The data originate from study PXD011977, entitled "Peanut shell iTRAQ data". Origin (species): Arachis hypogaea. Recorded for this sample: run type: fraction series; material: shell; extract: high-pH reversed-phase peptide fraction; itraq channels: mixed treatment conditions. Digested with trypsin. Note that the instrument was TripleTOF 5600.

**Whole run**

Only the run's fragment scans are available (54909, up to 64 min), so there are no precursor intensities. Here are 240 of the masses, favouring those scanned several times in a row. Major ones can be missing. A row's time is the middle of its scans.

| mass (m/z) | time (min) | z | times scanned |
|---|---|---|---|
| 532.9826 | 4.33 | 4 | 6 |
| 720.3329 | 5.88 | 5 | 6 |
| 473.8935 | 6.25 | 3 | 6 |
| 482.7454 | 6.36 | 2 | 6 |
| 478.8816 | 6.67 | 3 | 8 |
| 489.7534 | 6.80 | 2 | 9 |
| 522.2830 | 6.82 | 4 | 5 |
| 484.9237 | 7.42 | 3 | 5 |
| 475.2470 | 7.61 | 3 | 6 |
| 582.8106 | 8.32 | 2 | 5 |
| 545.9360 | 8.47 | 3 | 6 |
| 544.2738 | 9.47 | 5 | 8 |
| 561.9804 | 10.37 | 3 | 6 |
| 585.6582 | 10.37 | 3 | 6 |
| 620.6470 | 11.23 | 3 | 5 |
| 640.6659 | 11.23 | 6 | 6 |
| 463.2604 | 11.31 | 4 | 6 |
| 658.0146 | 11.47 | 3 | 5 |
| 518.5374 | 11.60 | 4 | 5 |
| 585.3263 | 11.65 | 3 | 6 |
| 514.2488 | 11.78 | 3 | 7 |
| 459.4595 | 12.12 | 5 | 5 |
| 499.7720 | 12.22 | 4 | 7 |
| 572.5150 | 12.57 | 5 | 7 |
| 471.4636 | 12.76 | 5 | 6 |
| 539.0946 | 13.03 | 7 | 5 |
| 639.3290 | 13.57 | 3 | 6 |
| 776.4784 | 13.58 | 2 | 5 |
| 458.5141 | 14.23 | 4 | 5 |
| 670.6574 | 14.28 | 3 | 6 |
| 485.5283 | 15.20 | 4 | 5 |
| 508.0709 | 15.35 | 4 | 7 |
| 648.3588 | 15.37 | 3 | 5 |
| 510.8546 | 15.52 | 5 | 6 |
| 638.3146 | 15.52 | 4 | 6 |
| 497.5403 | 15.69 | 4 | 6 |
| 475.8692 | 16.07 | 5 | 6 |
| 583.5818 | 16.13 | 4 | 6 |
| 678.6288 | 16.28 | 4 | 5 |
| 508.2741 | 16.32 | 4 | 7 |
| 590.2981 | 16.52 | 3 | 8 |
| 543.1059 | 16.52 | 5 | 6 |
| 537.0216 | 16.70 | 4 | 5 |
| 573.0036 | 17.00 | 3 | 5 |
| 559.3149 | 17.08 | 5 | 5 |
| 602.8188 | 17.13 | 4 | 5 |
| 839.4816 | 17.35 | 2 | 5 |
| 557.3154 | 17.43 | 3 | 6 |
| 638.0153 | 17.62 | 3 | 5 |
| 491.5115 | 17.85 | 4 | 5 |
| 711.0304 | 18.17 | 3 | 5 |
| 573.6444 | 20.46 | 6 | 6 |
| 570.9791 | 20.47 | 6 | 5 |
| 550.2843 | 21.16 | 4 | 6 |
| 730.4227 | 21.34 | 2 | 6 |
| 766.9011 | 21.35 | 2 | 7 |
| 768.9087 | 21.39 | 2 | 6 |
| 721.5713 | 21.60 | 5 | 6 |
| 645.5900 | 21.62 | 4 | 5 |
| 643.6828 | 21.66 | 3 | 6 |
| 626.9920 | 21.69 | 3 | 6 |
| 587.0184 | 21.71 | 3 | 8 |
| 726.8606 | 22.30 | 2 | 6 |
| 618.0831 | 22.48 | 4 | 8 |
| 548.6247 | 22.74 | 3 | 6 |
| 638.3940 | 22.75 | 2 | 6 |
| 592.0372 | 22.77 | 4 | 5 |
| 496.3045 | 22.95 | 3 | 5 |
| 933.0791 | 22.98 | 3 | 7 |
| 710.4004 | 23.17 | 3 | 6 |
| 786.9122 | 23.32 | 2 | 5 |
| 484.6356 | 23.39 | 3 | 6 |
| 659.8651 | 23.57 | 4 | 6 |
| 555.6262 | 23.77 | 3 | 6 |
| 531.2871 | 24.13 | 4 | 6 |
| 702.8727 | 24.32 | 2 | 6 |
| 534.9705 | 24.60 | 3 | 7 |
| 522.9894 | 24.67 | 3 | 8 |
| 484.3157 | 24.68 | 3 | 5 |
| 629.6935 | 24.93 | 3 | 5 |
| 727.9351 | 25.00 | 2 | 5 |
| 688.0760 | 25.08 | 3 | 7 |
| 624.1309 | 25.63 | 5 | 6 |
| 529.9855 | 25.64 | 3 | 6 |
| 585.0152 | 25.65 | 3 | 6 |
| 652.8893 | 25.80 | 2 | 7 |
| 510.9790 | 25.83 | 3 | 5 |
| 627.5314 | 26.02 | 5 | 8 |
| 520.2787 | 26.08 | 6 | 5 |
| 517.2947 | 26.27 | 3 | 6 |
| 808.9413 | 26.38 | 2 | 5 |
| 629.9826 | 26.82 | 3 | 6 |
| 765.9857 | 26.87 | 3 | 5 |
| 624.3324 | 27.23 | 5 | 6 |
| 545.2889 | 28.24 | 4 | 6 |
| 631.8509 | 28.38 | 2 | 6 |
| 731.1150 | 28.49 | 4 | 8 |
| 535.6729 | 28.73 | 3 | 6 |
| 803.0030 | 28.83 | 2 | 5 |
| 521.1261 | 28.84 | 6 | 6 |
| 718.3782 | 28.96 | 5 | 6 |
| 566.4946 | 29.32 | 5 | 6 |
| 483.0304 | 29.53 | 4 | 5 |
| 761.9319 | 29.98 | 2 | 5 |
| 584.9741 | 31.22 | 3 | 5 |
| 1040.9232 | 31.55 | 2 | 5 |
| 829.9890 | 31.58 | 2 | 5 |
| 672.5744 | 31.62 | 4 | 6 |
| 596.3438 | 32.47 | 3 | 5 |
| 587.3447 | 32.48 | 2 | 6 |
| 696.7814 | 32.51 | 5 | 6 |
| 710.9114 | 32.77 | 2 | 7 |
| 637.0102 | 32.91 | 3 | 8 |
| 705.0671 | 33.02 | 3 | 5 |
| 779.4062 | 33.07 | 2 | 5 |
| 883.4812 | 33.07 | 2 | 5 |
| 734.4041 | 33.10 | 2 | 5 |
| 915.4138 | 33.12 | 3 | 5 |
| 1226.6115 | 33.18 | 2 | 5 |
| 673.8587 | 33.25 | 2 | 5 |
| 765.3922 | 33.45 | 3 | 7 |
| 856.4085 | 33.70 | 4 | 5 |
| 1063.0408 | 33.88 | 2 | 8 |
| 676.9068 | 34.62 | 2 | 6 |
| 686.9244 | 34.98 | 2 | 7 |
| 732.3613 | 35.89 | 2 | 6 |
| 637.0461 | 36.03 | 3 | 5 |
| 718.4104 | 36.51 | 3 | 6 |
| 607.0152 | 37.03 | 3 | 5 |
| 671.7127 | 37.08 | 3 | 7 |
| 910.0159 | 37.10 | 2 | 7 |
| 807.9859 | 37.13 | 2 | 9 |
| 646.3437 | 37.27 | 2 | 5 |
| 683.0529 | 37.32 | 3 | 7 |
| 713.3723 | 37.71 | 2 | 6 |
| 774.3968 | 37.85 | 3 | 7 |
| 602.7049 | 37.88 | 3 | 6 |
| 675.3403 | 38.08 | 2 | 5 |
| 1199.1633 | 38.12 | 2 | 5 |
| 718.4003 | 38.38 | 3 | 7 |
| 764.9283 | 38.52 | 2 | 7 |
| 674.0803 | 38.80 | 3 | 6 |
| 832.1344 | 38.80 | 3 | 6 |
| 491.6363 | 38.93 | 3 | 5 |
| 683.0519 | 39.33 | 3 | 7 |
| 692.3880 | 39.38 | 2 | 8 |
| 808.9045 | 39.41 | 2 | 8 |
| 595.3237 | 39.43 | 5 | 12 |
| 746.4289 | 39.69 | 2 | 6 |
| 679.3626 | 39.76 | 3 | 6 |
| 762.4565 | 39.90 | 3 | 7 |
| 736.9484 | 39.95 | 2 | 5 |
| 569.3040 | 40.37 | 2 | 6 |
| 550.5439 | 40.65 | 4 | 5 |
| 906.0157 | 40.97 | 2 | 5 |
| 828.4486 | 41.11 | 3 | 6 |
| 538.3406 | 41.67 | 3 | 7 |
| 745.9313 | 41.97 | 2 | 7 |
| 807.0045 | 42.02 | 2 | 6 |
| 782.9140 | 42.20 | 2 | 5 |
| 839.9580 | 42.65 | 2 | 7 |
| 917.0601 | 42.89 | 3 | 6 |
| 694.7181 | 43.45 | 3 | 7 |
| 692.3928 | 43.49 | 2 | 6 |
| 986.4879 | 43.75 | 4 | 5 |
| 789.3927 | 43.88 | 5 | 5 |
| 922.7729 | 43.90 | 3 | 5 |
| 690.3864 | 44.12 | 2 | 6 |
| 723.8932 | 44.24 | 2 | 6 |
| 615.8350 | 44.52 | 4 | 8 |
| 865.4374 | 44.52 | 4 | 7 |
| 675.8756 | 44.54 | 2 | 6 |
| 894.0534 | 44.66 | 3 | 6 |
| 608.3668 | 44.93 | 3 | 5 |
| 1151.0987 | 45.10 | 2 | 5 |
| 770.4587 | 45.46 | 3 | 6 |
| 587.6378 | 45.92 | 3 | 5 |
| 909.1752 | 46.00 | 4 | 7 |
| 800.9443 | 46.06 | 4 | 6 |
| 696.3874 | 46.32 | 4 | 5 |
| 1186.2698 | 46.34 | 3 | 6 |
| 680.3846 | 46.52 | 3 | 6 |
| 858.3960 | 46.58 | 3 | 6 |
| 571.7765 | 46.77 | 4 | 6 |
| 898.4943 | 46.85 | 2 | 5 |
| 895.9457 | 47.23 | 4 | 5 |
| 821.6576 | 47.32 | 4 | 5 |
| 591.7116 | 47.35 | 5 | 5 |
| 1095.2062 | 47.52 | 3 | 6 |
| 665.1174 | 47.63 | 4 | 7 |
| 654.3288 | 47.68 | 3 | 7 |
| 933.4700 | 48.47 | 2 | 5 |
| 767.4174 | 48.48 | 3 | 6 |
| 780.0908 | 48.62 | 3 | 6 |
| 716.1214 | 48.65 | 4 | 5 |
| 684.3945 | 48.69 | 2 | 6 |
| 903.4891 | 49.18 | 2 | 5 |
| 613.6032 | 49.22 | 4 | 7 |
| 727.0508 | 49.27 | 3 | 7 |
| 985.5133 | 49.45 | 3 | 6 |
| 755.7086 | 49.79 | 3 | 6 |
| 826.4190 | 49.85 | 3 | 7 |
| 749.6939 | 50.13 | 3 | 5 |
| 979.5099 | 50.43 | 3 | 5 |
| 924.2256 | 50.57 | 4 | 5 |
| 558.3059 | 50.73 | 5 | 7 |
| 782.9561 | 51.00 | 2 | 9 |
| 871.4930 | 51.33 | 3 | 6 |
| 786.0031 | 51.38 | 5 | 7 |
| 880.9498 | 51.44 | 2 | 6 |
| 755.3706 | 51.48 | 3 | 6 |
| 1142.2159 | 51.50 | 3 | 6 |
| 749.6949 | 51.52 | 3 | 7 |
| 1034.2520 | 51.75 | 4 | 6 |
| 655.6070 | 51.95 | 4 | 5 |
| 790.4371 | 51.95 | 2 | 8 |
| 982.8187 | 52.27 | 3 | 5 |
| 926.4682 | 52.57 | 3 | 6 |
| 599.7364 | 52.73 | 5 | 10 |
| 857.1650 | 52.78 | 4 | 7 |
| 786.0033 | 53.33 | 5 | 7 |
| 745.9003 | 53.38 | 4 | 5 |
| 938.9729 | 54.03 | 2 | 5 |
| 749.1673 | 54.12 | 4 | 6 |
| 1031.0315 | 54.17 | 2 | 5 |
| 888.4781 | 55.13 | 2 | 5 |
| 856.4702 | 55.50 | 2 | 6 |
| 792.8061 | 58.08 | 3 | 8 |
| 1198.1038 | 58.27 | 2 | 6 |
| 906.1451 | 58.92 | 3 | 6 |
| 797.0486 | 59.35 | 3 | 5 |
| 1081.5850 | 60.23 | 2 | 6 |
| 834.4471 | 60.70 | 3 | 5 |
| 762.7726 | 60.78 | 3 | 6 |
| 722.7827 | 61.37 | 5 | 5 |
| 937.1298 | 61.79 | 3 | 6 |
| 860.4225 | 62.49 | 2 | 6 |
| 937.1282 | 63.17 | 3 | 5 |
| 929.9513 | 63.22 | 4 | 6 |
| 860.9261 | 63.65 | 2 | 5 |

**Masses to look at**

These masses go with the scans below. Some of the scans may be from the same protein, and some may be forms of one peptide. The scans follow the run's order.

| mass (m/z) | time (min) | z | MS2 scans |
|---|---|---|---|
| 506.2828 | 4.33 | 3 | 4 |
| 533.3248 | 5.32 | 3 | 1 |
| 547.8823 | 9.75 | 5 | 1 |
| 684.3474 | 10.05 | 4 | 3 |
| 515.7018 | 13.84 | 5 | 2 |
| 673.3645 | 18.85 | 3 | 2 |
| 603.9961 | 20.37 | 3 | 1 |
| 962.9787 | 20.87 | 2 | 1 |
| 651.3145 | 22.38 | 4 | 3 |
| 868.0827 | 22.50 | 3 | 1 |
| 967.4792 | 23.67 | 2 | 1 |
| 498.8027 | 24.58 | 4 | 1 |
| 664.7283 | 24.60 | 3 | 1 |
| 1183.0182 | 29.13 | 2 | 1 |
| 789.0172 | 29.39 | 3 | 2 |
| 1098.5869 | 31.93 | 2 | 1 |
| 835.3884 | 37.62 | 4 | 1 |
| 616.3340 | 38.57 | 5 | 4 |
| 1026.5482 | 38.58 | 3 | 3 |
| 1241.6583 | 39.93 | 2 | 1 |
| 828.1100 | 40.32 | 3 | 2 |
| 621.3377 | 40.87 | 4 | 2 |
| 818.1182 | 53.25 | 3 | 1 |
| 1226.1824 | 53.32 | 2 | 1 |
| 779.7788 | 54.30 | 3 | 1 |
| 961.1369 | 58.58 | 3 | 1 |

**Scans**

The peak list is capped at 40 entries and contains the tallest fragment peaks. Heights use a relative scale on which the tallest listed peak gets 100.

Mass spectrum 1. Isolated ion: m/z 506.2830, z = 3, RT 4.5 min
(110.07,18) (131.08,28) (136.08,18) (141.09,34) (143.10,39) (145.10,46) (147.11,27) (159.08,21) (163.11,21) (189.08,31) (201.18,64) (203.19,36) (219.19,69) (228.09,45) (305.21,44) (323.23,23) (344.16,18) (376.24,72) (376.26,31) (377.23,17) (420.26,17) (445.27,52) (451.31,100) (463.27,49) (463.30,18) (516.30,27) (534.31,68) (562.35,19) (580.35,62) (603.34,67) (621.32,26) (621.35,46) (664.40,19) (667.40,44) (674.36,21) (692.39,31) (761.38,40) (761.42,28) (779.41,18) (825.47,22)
Ion assignments: 305.21 [tag ion] | 376.24 [b(1)] | 445.27 [b(2)-H2O] | 451.31 [y(1)] | 463.27 [b(2)] | 516.30 [b(3)-H2O] | 534.31 [b(3)] | 562.35 [y(2)-H2O] | 580.35 [y(2)] | 603.34 [b(4)-H2O] | 621.35 [b(4)] | 667.40 [y(3)] | 674.36 [b(5)-H2O] | 692.39 [b(5)] | 761.42 [b(6)-H2O] | 779.41 [b(6)] | 825.47 [y(5)]
Best match: [+304.2054]-ASASASASEK[+304.2054] - 99%
Source protein: ABC transporter domain-containing protein (Ahy_A08g039361, A0A445BWK1)

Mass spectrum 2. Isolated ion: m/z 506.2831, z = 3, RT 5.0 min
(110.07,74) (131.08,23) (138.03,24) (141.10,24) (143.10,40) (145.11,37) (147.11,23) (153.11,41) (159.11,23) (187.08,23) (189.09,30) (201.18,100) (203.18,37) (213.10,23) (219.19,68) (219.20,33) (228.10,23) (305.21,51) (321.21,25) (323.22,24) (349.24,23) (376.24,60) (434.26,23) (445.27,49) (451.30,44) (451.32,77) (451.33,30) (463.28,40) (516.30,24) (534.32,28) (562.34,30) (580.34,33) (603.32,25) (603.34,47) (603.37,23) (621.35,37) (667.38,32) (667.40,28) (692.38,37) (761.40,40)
The same precursor as scan 1. The peaks in common include that scan's b(1), b(2), b(3), b(4), b(5), y(1) and y(3).
Ion assignments: 376.24 [b(1)] | 445.27 [b(2)-H2O] | 451.32 [y(1)] | 463.28 [b(2)] | 516.30 [b(3)-H2O] | 534.32 [b(3)] | 603.34 [b(4)-H2O] | 621.35 [b(4)] | 667.40 [y(3)] | 692.38 [b(5)] | 761.40 [b(6)-H2O]
Best match: [+304.2054]-ASASASASEK[+304.2054] - 99%
Source protein: ABC transporter domain-containing protein (Ahy_A08g039361, A0A445BWK1)

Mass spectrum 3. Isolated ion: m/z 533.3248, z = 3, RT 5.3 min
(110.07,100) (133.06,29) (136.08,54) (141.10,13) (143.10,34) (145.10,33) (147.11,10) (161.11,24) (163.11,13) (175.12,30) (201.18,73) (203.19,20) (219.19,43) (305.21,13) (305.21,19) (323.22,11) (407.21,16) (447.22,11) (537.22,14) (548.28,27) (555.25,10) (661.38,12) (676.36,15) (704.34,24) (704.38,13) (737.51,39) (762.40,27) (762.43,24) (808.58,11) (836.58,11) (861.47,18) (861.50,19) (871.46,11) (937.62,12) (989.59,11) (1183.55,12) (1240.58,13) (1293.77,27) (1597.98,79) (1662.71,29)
Ion assignments: 175.12 [y(1)] | 305.21 [tag ion] | 447.22 [y(4)] | 548.28 [y(5)] | 661.38 [y(6)] | 737.51 [b(1)] | 762.40 [y(7)] | 808.58 [a(2)] | 836.58 [b(2)] | 861.47 [y(8)] | 937.62 [b(3)] | 1597.98 [prec]
Best match: [+304.2054]-K[+304.2054]VTITGSQR - 99%
Source protein: K Homology domain-containing protein (Ahy_A09g042730, A0A444XRP0)

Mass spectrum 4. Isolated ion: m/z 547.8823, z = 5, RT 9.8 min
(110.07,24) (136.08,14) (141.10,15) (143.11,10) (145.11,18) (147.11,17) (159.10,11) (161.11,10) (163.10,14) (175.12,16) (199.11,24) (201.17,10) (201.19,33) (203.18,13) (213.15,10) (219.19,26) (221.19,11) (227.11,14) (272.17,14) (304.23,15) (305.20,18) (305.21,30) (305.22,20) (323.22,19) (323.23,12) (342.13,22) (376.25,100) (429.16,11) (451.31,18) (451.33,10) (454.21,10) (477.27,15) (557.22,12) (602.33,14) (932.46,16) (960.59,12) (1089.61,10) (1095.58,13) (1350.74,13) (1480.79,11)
Ion assignments: 175.12 [y(1)] | 272.17 [y(2)] | 305.21 [tag ion] | 342.13 [int. PED] | 376.25 [b(1)] | 429.16 [int. PEDS] | 557.22 [int. PEDSQ] | 932.46 [b(6)] | 960.59 [y(5)] | 1089.61 [y(6)] | 1350.74 [y(8)]
Best match: [+304.2054]-APEDSQPPEENFEQQK[+304.2054]PR at M+1 - 85%
Source protein: Nuclear matrix constituent protein 1-like protein (Ahy_Scaffold8g108475, A0A444WP11)

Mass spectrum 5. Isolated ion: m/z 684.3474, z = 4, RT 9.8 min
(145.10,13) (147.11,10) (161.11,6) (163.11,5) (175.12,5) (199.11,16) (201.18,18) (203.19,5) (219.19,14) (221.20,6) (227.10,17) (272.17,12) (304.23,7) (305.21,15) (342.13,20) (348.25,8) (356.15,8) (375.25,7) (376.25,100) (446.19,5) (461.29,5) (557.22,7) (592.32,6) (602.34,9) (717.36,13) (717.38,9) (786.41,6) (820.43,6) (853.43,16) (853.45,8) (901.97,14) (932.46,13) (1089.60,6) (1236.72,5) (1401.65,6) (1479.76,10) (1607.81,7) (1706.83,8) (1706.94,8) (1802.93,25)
Ion assignments: 175.12 [y(1)] | 199.11 [int. PE-CO] | 227.10 [int. PE] | 272.17 [y(2)] | 305.21 [tag ion] | 342.13 [int. PED] | 348.25 [a(1)] | 376.25 [b(1)] | 557.22 [int. PEDSQ] | 602.34 [b(3)] | 717.38 [b(4)] | 786.41 [b(5)-H2O] | 853.45 [y(11)^2] | 901.97 [y(12)^2] | 932.46 [b(6)] | 1236.72 [y(7)] | 1479.76 [y(9)] | 1802.93 [y(12)]
Best match: [+304.2054]-APEDSQPPEENFEQQK[+304.2054]PR - 99%
Source protein: Nuclear matrix constituent protein 1-like protein (Ahy_Scaffold8g108475, A0A444WP11)

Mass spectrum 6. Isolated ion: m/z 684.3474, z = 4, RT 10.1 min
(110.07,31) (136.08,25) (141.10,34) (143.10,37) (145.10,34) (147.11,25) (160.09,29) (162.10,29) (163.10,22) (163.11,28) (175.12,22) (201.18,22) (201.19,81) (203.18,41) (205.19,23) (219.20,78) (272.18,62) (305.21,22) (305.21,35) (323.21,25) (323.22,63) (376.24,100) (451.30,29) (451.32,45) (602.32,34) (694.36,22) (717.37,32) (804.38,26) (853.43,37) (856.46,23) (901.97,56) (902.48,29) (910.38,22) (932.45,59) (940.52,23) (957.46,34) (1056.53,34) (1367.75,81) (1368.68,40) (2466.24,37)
The same precursor as scan 5 and at about the same time. Shared peaks include scan 5's b(1), b(4), b(6), y(1), y(2) and y(12)^2.
Ion assignments: 175.12 [y(1)] | 272.18 [y(2)] | 305.21 [tag ion] | 376.24 [b(1)] | 717.37 [b(4)] | 853.43 [y(11)^2] | 901.97 [y(12)^2] | 932.45 [b(6)] | 957.46 [y(13)-NH3^2]
Best match: [+304.2054]-APEDSQPPEENFEQQK[+304.2054]PR - 90%
Source protein: Nuclear matrix constituent protein 1-like protein (Ahy_Scaffold8g108475, A0A444WP11)

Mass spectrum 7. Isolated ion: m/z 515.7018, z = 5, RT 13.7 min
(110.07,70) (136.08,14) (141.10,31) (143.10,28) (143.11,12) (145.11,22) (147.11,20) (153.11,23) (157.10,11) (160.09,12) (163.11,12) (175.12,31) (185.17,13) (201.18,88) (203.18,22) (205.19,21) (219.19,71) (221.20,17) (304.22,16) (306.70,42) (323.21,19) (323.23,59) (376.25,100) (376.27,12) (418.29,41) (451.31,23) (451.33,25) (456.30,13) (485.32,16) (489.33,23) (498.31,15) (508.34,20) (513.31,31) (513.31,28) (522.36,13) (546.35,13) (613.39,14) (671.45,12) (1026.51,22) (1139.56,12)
Ion assignments: 110.07 [H immonium] | 175.12 [y(1)] | 306.70 [y(5)^2] | 376.25 [b(1)] | 485.32 [a(2)] | 498.31 [y(4)-NH3] | 513.31 [b(2)]
Best match: [+304.2054]-AHVIVIGATNRPNSIDPALRR - 60%
Source protein: Cell division cycle protein 48 (Ahy_A08g039356, A0A445BWH0), if the peptide is right

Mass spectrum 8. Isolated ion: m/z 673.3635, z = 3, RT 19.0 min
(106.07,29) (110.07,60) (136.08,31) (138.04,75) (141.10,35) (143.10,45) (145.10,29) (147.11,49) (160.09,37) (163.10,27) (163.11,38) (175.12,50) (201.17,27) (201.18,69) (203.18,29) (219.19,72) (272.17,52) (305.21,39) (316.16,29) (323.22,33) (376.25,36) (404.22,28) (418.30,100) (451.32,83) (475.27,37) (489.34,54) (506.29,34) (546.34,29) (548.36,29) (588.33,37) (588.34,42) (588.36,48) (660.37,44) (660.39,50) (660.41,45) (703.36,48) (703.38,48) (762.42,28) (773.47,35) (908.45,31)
Ion assignments: 175.12 [y(1)] | 305.21 [tag ion] | 316.16 [y(3)-NH3] | 404.22 [y(4)] | 418.30 [b(1)] | 489.34 [b(2)] | 546.34 [b(3)] | 588.34 [y(6)] | 660.39 [b(4)] | 703.38 [y(7)] | 773.47 [b(5)]
Best match: [+304.2054]-LAGNIQGGSNVN[+0.9840]LAAASR - 80%
Source protein: Nuclear matrix constituent protein 1-like protein (Ahy_Scaffold8g108475, A0A444WP11), if the peptide is right

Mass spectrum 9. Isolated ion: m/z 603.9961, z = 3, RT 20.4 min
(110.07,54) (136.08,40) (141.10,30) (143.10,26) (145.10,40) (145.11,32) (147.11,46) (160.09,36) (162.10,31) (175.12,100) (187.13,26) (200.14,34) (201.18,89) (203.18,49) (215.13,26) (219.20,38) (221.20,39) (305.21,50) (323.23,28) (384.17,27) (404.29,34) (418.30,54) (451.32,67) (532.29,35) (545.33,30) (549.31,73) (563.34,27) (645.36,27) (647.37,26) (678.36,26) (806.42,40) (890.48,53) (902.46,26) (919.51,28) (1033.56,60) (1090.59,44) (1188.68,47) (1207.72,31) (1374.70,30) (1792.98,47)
Ion assignments: 175.12 [y(1)] | 305.21 [tag ion] | 532.29 [y(4)-NH3] | 549.31 [y(4)] | 806.42 [b(4)] | 890.48 [y(7)] | 919.51 [b(5)] | 1033.56 [b(6)]
Best match: [+304.2054]-RESELNNINFLR at M+1 - 99%
Source protein: Nuclear matrix constituent protein 1-like protein (Ahy_Scaffold8g108475, A0A444WP11)

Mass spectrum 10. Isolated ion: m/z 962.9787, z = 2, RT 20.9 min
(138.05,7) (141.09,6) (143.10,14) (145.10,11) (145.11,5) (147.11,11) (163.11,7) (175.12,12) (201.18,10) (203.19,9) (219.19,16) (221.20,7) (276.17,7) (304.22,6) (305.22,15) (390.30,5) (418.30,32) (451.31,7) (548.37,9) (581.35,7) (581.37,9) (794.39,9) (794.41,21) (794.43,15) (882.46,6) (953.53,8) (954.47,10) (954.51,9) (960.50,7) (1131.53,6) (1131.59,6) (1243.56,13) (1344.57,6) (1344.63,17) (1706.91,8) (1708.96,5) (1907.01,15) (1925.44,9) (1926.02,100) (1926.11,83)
Ion assignments: 175.12 [y(1)] | 276.17 [y(2)] | 305.22 [tag ion] | 390.30 [a(1)] | 418.30 [b(1)] | 581.37 [b(2)] | 794.41 [y(6)] | 954.47 [prec-NH3^2] | 1131.59 [b(7)] | 1243.56 [y(10)] | 1344.63 [y(11)]
Best match: [+304.2054]-LYTGNYDQYVQTR - 99%
Source protein: ABC transporter domain-containing protein (Ahy_A08g039361, A0A445BWK1)

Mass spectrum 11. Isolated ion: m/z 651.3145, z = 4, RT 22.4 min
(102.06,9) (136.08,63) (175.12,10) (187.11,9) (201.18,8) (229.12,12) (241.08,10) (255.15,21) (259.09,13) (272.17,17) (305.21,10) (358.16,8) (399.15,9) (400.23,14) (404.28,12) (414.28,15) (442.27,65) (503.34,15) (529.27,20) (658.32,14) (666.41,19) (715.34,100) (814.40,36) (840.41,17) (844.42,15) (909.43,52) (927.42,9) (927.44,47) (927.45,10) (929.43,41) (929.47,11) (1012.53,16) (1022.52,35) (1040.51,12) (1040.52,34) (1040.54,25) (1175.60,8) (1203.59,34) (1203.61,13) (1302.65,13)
Ion assignments: 102.06 [E immonium] | 136.08 [Y immonium] | 175.12 [y(1)] | 229.12 [int. VE] | 241.08 [int. EE-H2O] | 255.15 [y(2)-NH3] | 259.09 [int. EE] | 272.17 [y(2)] | 305.21 [tag ion] | 358.16 [int. VEE] | 399.15 [int. PDAD] | 400.23 [y(3)] | 414.28 [a(1)] | 442.27 [b(1)] | 529.27 [y(4)] | 658.32 [y(5)] | 715.34 [y(6)] | 814.40 [y(7)] | 840.41 [b(5)] | 909.43 [b(6)-H2O] | 927.45 [b(6)] | 929.43 [y(8)] | 1012.53 [a(7)] | 1022.52 [b(7)-H2O] | 1040.54 [b(7)] | 1175.60 [a(8)] | 1203.59 [b(8)] | 1302.65 [b(9)]
Best match: [+304.2054]-HPDADSLYVEEIDVGEEQPR - 99%
Source protein: methionine--tRNA ligase (Ahy_A03g016141, A0A445E2D4)

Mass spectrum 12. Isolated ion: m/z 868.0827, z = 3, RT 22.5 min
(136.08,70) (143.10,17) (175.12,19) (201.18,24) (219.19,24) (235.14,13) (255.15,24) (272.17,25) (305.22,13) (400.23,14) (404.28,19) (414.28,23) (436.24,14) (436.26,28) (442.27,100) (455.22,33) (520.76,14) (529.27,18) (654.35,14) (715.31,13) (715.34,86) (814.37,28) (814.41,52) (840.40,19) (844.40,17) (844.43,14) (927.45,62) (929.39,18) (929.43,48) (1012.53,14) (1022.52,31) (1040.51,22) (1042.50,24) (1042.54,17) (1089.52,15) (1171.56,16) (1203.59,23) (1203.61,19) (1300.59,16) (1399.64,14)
The same neutral mass as scan 11, at another charge and at about the same time. Recurring here: scan 11's b(8), y(1), y(2), y(3), y(4), y(6), y(7) and y(8).
Ion assignments: 136.08 [Y immonium] | 175.12 [y(1)] | 255.15 [y(2)-NH3] | 272.17 [y(2)] | 400.23 [y(3)] | 414.28 [a(1)] | 442.27 [b(1)] | 455.22 [b(6)-H2O^2] | 520.76 [b(7)^2] | 529.27 [y(4)] | 654.35 [b(3)] | 715.34 [y(6)] | 814.41 [y(7)] | 840.40 [b(5)] | 927.45 [b(6)] | 929.43 [y(8)] | 1022.52 [b(7)-H2O] | 1040.51 [b(7)] | 1042.50 [y(9)] | 1171.56 [y(10)] | 1203.59 [b(8)] | 1300.59 [y(11)]
Best match: [+304.2054]-HPDADSLYVEEIDVGEEQPR - 99%
Source protein: methionine--tRNA ligase (Ahy_A03g016141, A0A445E2D4)

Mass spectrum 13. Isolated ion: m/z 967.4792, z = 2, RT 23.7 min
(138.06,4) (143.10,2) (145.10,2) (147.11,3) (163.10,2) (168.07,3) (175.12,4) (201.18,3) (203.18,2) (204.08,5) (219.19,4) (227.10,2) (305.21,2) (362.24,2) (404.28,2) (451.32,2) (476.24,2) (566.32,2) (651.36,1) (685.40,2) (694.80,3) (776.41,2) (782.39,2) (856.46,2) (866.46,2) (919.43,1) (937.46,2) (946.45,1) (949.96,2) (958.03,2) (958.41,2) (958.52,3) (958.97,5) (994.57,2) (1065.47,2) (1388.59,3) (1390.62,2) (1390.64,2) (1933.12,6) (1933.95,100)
Ion assignments: 175.12 [y(1)] | 305.21 [tag ion] | 476.24 [y(4)] | 566.32 [b(3)] | 782.39 [b(5)] | 958.97 [prec-NH3^2] | 1933.95 [prec]
Best match: [+304.2054]-GFGSEFRFPETAER - 90%
Source protein: Cell division cycle protein 48 (Ahy_A08g039356, A0A445BWH0)

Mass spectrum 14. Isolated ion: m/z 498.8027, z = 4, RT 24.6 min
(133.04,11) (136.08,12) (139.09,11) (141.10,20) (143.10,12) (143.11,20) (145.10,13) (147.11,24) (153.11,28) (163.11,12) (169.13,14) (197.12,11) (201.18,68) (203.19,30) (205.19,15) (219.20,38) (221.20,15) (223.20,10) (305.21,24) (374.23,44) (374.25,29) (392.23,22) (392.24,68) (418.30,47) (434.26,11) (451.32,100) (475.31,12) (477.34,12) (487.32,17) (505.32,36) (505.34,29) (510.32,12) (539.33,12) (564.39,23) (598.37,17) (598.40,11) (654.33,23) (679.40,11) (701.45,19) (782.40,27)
Ion assignments: 418.30 [b(1)] | 451.32 [y(1)] | 539.33 [y(6)^2]
Best match: [+304.2054]-IQQQLLELDRK[+304.2054] - 55%; [+304.2054]-SIEK[+304.2054]VFGGNK[+304.2054] at M+1 - 10%
Different peptides fit this precursor.
Source protein: CDK5RAP3-like protein (Ahy_A02g007606, A0A445ED64), if the peptide is right

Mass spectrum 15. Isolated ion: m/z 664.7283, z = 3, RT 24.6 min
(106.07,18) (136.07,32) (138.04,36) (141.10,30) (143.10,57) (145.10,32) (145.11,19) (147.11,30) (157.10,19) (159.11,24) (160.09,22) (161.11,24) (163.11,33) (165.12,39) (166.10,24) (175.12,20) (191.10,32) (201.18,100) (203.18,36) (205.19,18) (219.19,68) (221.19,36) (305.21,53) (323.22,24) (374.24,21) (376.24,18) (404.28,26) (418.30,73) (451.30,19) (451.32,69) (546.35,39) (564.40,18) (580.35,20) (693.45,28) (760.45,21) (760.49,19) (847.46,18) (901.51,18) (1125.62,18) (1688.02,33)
Ion assignments: 418.30 [b(1)] | 451.32 [y(1)] | 546.35 [b(2)]
Best match: [+304.2054]-IQQQLLELDRK[+304.2054] - 90%
Source protein: CDK5RAP3-like protein (Ahy_A02g007606, A0A445ED64)

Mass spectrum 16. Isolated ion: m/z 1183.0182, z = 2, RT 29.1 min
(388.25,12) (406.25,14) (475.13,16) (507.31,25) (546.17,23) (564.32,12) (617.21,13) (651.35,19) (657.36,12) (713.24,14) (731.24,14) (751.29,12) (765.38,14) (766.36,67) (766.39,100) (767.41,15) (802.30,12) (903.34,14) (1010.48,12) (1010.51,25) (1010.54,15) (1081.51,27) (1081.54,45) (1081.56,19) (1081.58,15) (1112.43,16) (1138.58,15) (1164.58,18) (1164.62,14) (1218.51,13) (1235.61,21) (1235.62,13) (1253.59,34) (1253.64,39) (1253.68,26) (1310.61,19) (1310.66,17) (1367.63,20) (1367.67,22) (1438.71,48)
Ion assignments: 475.13 [int. DEDD] | 507.31 [b(2)] | 564.32 [b(3)] | 651.35 [b(4)] | 766.39 [b(5)] | 1010.51 [b(7)] | 1081.54 [b(8)] | 1112.43 [y(11)] | 1164.58 [b(9)-H2O] | 1235.62 [b(10)-H2O] | 1253.64 [b(10)] | 1310.66 [b(11)] | 1367.67 [b(12)] | 1438.71 [b(13)]
Best match: [+304.2054]-TTGSDPFATAGGAADEDDLYS - 99%
Source protein: Cell division cycle protein 48 (Ahy_A08g039356, A0A445BWH0)

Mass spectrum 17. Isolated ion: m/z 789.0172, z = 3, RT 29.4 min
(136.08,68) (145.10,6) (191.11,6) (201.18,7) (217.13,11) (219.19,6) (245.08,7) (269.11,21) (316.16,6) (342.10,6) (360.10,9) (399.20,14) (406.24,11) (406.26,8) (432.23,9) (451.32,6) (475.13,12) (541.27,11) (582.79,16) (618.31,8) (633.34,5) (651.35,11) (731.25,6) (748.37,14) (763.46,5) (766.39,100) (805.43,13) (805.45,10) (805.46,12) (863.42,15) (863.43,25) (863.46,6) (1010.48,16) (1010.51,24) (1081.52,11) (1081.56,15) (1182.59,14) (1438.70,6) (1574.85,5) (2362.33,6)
The same neutral mass as scan 16, in a different charge state and at about the same time. Recurring here: scan 16's b(4), b(5), b(7), b(8) and b(13).
Ion assignments: 136.08 [Y immonium] | 245.08 [int. DE] | 269.11 [y(2)] | 316.16 [int. PFA] | 342.10 [int. DED-H2O] | 360.10 [int. DED] | 406.26 [b(1)] | 475.13 [int. DEDD] | 633.34 [b(4)-H2O] | 651.35 [b(4)] | 748.37 [b(5)-H2O] | 766.39 [b(5)] | 863.43 [b(6)] | 1010.51 [b(7)] | 1081.56 [b(8)] | 1182.59 [b(9)] | 1438.70 [b(13)]
Best match: [+304.2054]-TTGSDPFATAGGAADEDDLYS - 90%
Source protein: Cell division cycle protein 48 (Ahy_A08g039356, A0A445BWH0)

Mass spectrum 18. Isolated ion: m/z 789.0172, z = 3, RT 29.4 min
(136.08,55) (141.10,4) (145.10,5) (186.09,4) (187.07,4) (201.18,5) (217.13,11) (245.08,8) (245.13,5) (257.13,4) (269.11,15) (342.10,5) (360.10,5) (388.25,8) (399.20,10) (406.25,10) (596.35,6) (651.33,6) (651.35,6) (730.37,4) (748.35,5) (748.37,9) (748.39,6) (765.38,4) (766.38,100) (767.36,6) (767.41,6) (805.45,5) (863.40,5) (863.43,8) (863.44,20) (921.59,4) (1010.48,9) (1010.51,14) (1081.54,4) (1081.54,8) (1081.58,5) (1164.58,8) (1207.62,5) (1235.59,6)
Same precursor as scan 17 and at about the same time. The peaks in common include scan 17's b(1), b(4), b(5), b(6), b(7), b(8) and y(2).
Ion assignments: 136.08 [Y immonium] | 186.09 [int. AGG] | 187.07 [int. AD] | 245.08 [int. DE] | 245.13 [int. PF] | 269.11 [y(2)] | 360.10 [int. DED] | 406.25 [b(1)] | 651.35 [b(4)] | 748.37 [b(5)-H2O] | 766.38 [b(5)] | 863.44 [b(6)] | 1010.51 [b(7)] | 1081.54 [b(8)] | 1164.58 [b(9)-H2O]
Best match: [+304.2054]-TTGSDPFATAGGAADEDDLYS - 90%
Source protein: Cell division cycle protein 48 (Ahy_A08g039356, A0A445BWH0)

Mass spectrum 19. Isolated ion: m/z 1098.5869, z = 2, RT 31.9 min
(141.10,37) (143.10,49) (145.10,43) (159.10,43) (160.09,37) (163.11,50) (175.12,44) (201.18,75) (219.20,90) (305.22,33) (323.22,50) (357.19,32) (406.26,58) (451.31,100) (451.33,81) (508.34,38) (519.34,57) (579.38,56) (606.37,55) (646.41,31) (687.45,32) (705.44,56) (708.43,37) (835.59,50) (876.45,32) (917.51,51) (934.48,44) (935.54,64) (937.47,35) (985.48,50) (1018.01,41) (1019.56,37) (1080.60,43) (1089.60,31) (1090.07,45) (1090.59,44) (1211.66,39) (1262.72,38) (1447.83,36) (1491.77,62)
Ion assignments: 406.26 [b(1)] | 451.31 [y(1)] | 508.34 [y(2)] | 519.34 [b(2)] | 579.38 [y(3)] | 606.37 [b(3)] | 687.45 [b(4)-H2O] | 705.44 [b(4)] | 708.43 [y(4)] | 917.51 [b(6)-H2O] | 935.54 [b(6)] | 1080.60 [b(7)-H2O] | 1089.60 [prec-H2O^2] | 1090.07 [prec-NH3^2] | 1211.66 [b(8)] | 1491.77 [y(10)]
Best match: [+304.2054]-TISVTEYLNYEAGK[+304.2054] - 99%
Source protein: methionine--tRNA ligase (Ahy_A03g016141, A0A445E2D4)

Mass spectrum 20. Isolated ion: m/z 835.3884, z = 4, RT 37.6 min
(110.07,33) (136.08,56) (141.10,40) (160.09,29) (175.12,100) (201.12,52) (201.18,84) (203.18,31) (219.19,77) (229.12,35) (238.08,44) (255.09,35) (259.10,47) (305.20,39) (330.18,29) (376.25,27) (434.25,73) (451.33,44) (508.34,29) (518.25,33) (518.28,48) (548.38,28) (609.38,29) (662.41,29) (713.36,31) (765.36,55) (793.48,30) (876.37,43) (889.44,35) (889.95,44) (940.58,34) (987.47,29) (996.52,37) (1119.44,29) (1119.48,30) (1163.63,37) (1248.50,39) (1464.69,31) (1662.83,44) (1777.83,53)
Ion assignments: 175.12 [y(1)] | 434.25 [b(1)] | 518.28 [y(4)] | 765.36 [b(4)] | 876.37 [y(7)] | 889.44 [b(13)^2] | 996.52 [b(15)^2] | 1119.48 [y(9)] | 1248.50 [y(10)] | 1464.69 [b(10)] | 1662.83 [b(12)]
Best match: [+304.2054]-ESEDVESLRDVVDLTVEENNEDSQQR - 90%
Source protein: a variant or close relative of Nuclear matrix constituent protein 1-like protein (Ahy_Scaffold8g108475, A0A444WP11)

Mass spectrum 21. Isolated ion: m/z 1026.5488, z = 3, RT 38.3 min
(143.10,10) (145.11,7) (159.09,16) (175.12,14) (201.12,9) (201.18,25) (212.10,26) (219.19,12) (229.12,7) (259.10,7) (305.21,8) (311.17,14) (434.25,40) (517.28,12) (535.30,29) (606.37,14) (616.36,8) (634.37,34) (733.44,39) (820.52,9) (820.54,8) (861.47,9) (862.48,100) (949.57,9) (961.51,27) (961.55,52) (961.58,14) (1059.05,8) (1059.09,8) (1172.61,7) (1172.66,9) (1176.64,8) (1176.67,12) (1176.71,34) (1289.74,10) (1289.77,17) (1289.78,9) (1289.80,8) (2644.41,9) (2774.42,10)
Ion assignments: 159.09 [W immonium] | 175.12 [y(1)] | 201.12 [int. TV] | 305.21 [tag ion] | 311.17 [int. VPN] | 434.25 [b(1)] | 517.28 [b(2)-H2O] | 535.30 [b(2)] | 606.37 [a(3)] | 616.36 [b(3)-H2O] | 634.37 [b(3)] | 733.44 [b(4)] | 820.52 [y(4)] | 862.48 [b(5)] | 949.57 [y(5)] | 961.55 [b(6)] | 1059.05 [y(16)^2] | 1172.66 [b(8)] | 1176.71 [y(8)] | 1289.78 [y(9)] | 2644.41 [y(21)]
Best match: [+304.2054]-ETVVEVPNVSWEDIGGLENVK[+304.2054]R - 99%
Source protein: Cell division cycle protein 48 (Ahy_A08g039356, A0A445BWH0)

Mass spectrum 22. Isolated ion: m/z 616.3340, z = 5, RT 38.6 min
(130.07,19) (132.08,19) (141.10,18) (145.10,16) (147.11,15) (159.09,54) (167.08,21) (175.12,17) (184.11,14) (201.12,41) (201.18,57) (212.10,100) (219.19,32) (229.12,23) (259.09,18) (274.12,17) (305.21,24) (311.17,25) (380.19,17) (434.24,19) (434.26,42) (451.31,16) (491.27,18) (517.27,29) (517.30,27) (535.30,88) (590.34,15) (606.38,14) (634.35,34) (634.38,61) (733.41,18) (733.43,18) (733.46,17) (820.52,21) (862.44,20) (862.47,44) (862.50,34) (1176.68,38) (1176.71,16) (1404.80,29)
The same neutral mass as scan 21, in a different charge state and at about the same time. Recurring here: scan 21's b(1), b(2), b(3), b(4), b(5), y(1), y(4) and y(8).
Ion assignments: 159.09 [W immonium] | 175.12 [y(1)] | 305.21 [tag ion] | 434.26 [b(1)] | 517.30 [b(2)-H2O] | 535.30 [b(2)] | 606.38 [a(3)] | 634.38 [b(3)] | 733.43 [b(4)] | 820.52 [y(4)] | 862.50 [b(5)] | 1176.71 [y(8)] | 1404.80 [y(10)]
Best match: [+304.2054]-ETVVEVPNVSWEDIGGLENVK[+304.2054]R - 90%
Source protein: Cell division cycle protein 48 (Ahy_A08g039356, A0A445BWH0)

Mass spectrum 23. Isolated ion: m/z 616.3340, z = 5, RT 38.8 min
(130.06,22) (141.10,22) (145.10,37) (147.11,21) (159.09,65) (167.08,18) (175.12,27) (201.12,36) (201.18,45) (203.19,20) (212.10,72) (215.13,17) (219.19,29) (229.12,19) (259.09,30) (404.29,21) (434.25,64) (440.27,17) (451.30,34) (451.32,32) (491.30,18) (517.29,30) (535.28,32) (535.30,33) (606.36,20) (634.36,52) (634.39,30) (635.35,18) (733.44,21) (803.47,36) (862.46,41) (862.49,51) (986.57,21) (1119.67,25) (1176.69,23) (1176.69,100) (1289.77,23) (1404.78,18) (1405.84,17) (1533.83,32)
The same precursor as scan 22 and at about the same time. Shared peaks include scan 22's b(1), b(2), b(3), b(4), b(5), y(1), y(8) and y(10).
Ion assignments: 159.09 [W immonium] | 175.12 [y(1)] | 434.25 [b(1)] | 517.29 [b(2)-H2O] | 535.30 [b(2)] | 606.36 [a(3)] | 634.36 [b(3)] | 733.44 [b(4)] | 862.49 [b(5)] | 1119.67 [y(7)] | 1176.69 [y(8)] | 1289.77 [y(9)] | 1404.78 [y(10)] | 1533.83 [y(11)]
Best match: [+304.2054]-ETVVEVPNVSWEDIGGLENVK[+304.2054]R - 99%
Source protein: Cell division cycle protein 48 (Ahy_A08g039356, A0A445BWH0)

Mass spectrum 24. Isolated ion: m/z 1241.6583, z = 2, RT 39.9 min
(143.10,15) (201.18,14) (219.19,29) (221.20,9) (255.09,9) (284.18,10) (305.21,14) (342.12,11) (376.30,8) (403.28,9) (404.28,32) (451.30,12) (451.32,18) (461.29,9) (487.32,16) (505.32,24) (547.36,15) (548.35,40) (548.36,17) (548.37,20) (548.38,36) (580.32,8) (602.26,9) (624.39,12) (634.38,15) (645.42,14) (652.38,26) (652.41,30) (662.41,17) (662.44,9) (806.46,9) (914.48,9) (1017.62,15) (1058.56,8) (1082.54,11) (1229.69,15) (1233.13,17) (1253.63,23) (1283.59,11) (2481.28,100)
Ion assignments: 305.21 [tag ion] | 404.28 [b(1)] | 451.32 [y(1)] | 487.32 [b(2)-H2O] | 505.32 [b(2)] | 548.37 [y(2)] | 624.39 [a(3)] | 634.38 [b(3)-H2O] | 652.41 [b(3)] | 662.41 [y(3)] | 806.46 [b(5)] | 1017.62 [y(6)] | 1229.69 [y(8)] | 1233.13 [prec-NH3^2] | 1253.63 [b(9)]
Best match: [+304.2054]-VTFPGFEGNPDELLNPK[+304.2054] - 99%
Source protein: methionine--tRNA ligase (Ahy_A03g016141, A0A445E2D4)

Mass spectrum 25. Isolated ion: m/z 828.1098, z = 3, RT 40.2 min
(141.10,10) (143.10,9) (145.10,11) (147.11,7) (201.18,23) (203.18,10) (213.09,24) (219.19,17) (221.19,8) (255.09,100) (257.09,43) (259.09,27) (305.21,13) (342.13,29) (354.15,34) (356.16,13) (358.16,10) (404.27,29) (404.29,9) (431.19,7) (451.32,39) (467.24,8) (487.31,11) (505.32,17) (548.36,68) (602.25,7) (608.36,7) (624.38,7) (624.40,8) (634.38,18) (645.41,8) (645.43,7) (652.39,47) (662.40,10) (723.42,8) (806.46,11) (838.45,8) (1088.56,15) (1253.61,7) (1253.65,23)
The same neutral mass as scan 24, at another charge and at about the same time. Recurring here: that scan's b(1), b(2), b(3), b(5), b(9), y(1), y(2) and y(3).
Ion assignments: 305.21 [tag ion] | 358.16 [int. DEL] | 404.27 [b(1)] | 431.19 [int. PGFE] | 451.32 [y(1)] | 487.31 [b(2)-H2O] | 505.32 [b(2)] | 548.36 [y(2)] | 602.25 [int. PGFEGN] | 624.40 [a(3)] | 634.38 [b(3)-H2O] | 652.39 [b(3)] | 662.40 [y(3)] | 806.46 [b(5)] | 1253.65 [b(9)]
Best match: [+304.2054]-VTFPGFEGNPDELLNPK[+304.2054] - 99%
Source protein: methionine--tRNA ligase (Ahy_A03g016141, A0A445E2D4)

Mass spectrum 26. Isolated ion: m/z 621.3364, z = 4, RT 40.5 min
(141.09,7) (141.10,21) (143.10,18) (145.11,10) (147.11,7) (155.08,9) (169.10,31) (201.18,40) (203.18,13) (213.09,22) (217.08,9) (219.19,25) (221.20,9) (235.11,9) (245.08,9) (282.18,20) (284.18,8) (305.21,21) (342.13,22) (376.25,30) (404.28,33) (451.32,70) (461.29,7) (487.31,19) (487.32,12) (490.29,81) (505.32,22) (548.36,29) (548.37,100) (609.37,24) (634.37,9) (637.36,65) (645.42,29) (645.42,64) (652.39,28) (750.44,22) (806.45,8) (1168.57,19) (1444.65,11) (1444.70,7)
The same neutral mass as scan 25, in a different charge state and at about the same time. The peaks in common include scan 25's b(1), b(2), b(3), b(5), y(1) and y(2).
Ion assignments: 305.21 [tag ion] | 342.13 [int. PDE] | 404.28 [b(1)] | 451.32 [y(1)] | 487.32 [b(2)-H2O] | 505.32 [b(2)] | 548.37 [y(2)] | 634.37 [b(3)-H2O] | 652.39 [b(3)] | 806.45 [b(5)]
Best match: [+304.2054]-VTFPGFEGNPDELLNPK[+304.2054] - 90%
Source protein: methionine--tRNA ligase (Ahy_A03g016141, A0A445E2D4)
Apparently also in the isolation window: [+304.2054]-ANFLSSEDFEPALIPPK[+304.2054], 4+, precursor 621.59. Ions: 490.29 [b(2)] | 637.36 [b(3)] | 645.42 [y(3)] | 750.44 [b(4)] | 1168.57 [b(8)]

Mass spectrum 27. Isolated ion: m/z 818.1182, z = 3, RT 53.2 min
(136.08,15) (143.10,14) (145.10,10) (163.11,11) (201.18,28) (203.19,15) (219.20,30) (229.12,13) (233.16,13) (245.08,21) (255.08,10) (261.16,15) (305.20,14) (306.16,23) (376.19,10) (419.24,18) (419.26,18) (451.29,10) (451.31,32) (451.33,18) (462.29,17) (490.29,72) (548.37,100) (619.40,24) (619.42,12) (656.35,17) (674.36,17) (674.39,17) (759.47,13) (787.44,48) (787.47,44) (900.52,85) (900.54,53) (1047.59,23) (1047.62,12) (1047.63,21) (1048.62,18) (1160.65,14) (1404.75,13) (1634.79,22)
Ion assignments: -
Best match: unassigned

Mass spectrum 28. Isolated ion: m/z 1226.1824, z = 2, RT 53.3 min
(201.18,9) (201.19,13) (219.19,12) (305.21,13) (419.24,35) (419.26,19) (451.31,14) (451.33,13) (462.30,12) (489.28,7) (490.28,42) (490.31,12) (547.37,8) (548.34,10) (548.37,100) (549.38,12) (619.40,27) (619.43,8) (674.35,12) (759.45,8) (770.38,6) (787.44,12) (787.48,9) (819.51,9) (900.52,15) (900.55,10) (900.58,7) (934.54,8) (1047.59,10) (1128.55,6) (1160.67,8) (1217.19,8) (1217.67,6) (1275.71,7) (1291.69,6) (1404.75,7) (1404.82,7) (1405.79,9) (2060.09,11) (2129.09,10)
Ion assignments: 305.21 [tag ion] | 419.26 [b(1)] | 451.33 [y(1)] | 462.30 [a(2)] | 490.28 [b(2)] | 548.37 [y(2)] | 619.40 [y(3)] | 787.48 [b(5)] | 819.51 [y(5)] | 900.55 [b(6)] | 934.54 [y(6)] | 1047.59 [b(7)] | 1160.67 [b(8)] | 1217.19 [prec-H2O^2] | 1217.67 [prec-NH3^2] | 1275.71 [b(9)] | 1291.69 [y(9)] | 1404.75 [b(10)] | 1404.82 [y(10)]
Best match: [+304.2054]-NAPSIIFIDEIDSIAPK[+304.2054] - 99%
Source protein: Cell division cycle protein 48 (Ahy_A08g039356, A0A445BWH0)

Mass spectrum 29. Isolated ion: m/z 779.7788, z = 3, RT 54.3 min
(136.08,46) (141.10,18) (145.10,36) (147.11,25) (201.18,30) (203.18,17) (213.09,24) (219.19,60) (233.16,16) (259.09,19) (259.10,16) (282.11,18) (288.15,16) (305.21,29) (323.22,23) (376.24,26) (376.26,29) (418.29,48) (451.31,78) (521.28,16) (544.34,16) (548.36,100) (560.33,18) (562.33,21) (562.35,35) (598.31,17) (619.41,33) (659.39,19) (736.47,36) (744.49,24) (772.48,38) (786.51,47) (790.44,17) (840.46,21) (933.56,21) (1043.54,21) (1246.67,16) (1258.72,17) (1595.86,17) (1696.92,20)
Relative to scan 28, the neutral mass is about 114.04 Da lighter. Shared peaks include that scan's y(2) and y(3). Shifted by that mass: that scan's b(2) to 376.24 (b(1) here), b(6) to 786.51 (b(5) here), b(7) to 933.56 (b(6) here).
Ion assignments: 376.24 [b(1)] | 451.31 [y(1)] | 548.36 [y(2)] | 560.33 [b(3)] | 619.41 [y(3)] | 786.51 [b(5)] | 933.56 [b(6)]
Best match: [+304.2054]-APSIIFIDEIDSIAPK[+304.2054] - 90%
Source protein: Cell division cycle protein 48 (Ahy_A08g039356, A0A445BWH0)

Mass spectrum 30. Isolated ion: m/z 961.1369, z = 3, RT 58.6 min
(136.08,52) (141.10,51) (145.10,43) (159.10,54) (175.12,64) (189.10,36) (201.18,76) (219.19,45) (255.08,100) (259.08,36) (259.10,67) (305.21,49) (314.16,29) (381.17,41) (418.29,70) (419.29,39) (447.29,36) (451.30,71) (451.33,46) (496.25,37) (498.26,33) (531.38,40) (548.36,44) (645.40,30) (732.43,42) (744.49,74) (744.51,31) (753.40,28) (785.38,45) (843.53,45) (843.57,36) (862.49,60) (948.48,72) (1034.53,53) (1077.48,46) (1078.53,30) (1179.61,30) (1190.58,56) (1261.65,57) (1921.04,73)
Ion assignments: 136.08 [Y immonium] | 175.12 [y(1)] | 305.21 [tag ion] | 418.29 [b(1)] | 531.38 [b(2)] | 744.49 [b(4)] | 785.38 [y(6)] | 843.57 [b(5)] | 1077.48 [y(8)] | 1190.58 [y(9)]
Best match: [+304.2054]-ILNVVNSDN[+0.9840]MSQAIEYYSNFVR - 45%; [+304.2054]-ILNVVN[+0.9840]SDNMSQAIEYYSNFVR - 20%; [+304.2054]-ILNVVNSDNMSQAIEYYSNFVR at M+1 - 10%; [+304.2054]-ILNVVNSDNMSQ[+0.9840]AIEYYSNFVR - 10%
Source protein: CDK5RAP3-like protein (Ahy_A02g007606, A0A445ED64)

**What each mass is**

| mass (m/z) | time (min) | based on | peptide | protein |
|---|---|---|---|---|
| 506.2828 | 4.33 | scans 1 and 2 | [+304.2054]-ASASASASEK[+304.2054] | ABC transporter domain-containing protein (A0A445BWK1) |
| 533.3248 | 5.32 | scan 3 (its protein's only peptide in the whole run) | [+304.2054]-K[+304.2054]VTITGSQR | K Homology domain-containing protein (A0A444XRP0) (rests on one peptide) |
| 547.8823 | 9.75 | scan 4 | [+304.2054]-APEDSQPPEENFEQQK[+304.2054]PR at M+1 | Nuclear matrix constituent protein 1-like protein (A0A444WP11) |
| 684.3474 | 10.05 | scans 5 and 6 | [+304.2054]-APEDSQPPEENFEQQK[+304.2054]PR | Nuclear matrix constituent protein 1-like protein (A0A444WP11) |
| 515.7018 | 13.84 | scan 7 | [+304.2054]-AHVIVIGATNRPNSIDPALRR (uncertain) | Cell division cycle protein 48 (A0A445BWH0), if the peptide is right |
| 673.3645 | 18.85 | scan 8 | [+304.2054]-LAGNIQGGSNVN[+0.9840]LAAASR (uncertain) | Nuclear matrix constituent protein 1-like protein (A0A444WP11), if the peptide is right |
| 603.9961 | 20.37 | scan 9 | [+304.2054]-RESELNNINFLR at M+1 | Nuclear matrix constituent protein 1-like protein (A0A444WP11) |
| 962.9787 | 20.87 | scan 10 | [+304.2054]-LYTGNYDQYVQTR | ABC transporter domain-containing protein (A0A445BWK1) |
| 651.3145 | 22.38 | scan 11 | [+304.2054]-HPDADSLYVEEIDVGEEQPR | methionine--tRNA ligase (A0A445E2D4) |
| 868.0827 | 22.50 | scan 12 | [+304.2054]-HPDADSLYVEEIDVGEEQPR | methionine--tRNA ligase (A0A445E2D4) |
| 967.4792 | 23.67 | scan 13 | [+304.2054]-GFGSEFRFPETAER | Cell division cycle protein 48 (A0A445BWH0) |
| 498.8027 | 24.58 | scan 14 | [+304.2054]-IQQQLLELDRK[+304.2054] (uncertain) | CDK5RAP3-like protein (A0A445ED64), if the peptide is right |
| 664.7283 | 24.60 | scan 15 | [+304.2054]-IQQQLLELDRK[+304.2054] | CDK5RAP3-like protein (A0A445ED64) |
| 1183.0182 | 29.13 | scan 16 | [+304.2054]-TTGSDPFATAGGAADEDDLYS | Cell division cycle protein 48 (A0A445BWH0) |
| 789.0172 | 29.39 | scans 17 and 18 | [+304.2054]-TTGSDPFATAGGAADEDDLYS | Cell division cycle protein 48 (A0A445BWH0) |
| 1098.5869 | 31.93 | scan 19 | [+304.2054]-TISVTEYLNYEAGK[+304.2054] | methionine--tRNA ligase (A0A445E2D4) |
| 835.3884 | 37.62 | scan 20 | [+304.2054]-ESEDVESLRDVVDLTVEENNEDSQQR | a variant or close relative of Nuclear matrix constituent protein 1-like protein (A0A444WP11) |
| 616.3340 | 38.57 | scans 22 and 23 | [+304.2054]-ETVVEVPNVSWEDIGGLENVK[+304.2054]R | Cell division cycle protein 48 (A0A445BWH0) |
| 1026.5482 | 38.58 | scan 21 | [+304.2054]-ETVVEVPNVSWEDIGGLENVK[+304.2054]R | Cell division cycle protein 48 (A0A445BWH0) |
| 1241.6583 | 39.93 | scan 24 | [+304.2054]-VTFPGFEGNPDELLNPK[+304.2054] | methionine--tRNA ligase (A0A445E2D4) |
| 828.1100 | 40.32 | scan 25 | [+304.2054]-VTFPGFEGNPDELLNPK[+304.2054] | methionine--tRNA ligase (A0A445E2D4) |
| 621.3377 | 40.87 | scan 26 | [+304.2054]-VTFPGFEGNPDELLNPK[+304.2054] | methionine--tRNA ligase (A0A445E2D4) |
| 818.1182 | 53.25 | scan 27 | unassigned | - |
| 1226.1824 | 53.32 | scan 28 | [+304.2054]-NAPSIIFIDEIDSIAPK[+304.2054] | Cell division cycle protein 48 (A0A445BWH0) |
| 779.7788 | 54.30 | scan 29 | [+304.2054]-APSIIFIDEIDSIAPK[+304.2054] | Cell division cycle protein 48 (A0A445BWH0) |
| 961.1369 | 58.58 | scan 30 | [+304.2054]-ILNVVNSDN[+0.9840]MSQAIEYYSNFVR (modification uncertain) | CDK5RAP3-like protein (A0A445ED64) |

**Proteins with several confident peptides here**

- Scans 1, 2 and 10: 2 peptides of ABC transporter domain-containing protein (Ahy_A08g039361, A0A445BWK1). These scans cover residues 31-40 and 292-304 of its 598 residues.
- Scans 4, 5, 6, 9 and 20: 3 peptides of Nuclear matrix constituent protein 1-like protein (Ahy_Scaffold8g108475, A0A444WP11) or of its close relatives. Scan 8 may belong here too.
- Scans 11, 12, 19, 24, 25 and 26: 3 peptides of methionine--tRNA ligase (Ahy_A03g016141, A0A445E2D4). These scans cover residues 393-406, 764-783 and 849-865 of its 2009 residues.
- Scans 13, 16, 17, 18, 21, 22, 23, 28 and 29: 5 peptides of Cell division cycle protein 48 (Ahy_A08g039356, A0A445BWH0). These scans cover residues 300-316, 470-491 and 772-806 of its 806 residues. Scan 7 may belong here too.
- Scans 15 and 30: 2 peptides of CDK5RAP3-like protein (Ahy_A02g007606, A0A445ED64). These scans cover residues 160-170 and 217-238 of its 577 residues. Scan 14 may belong here too.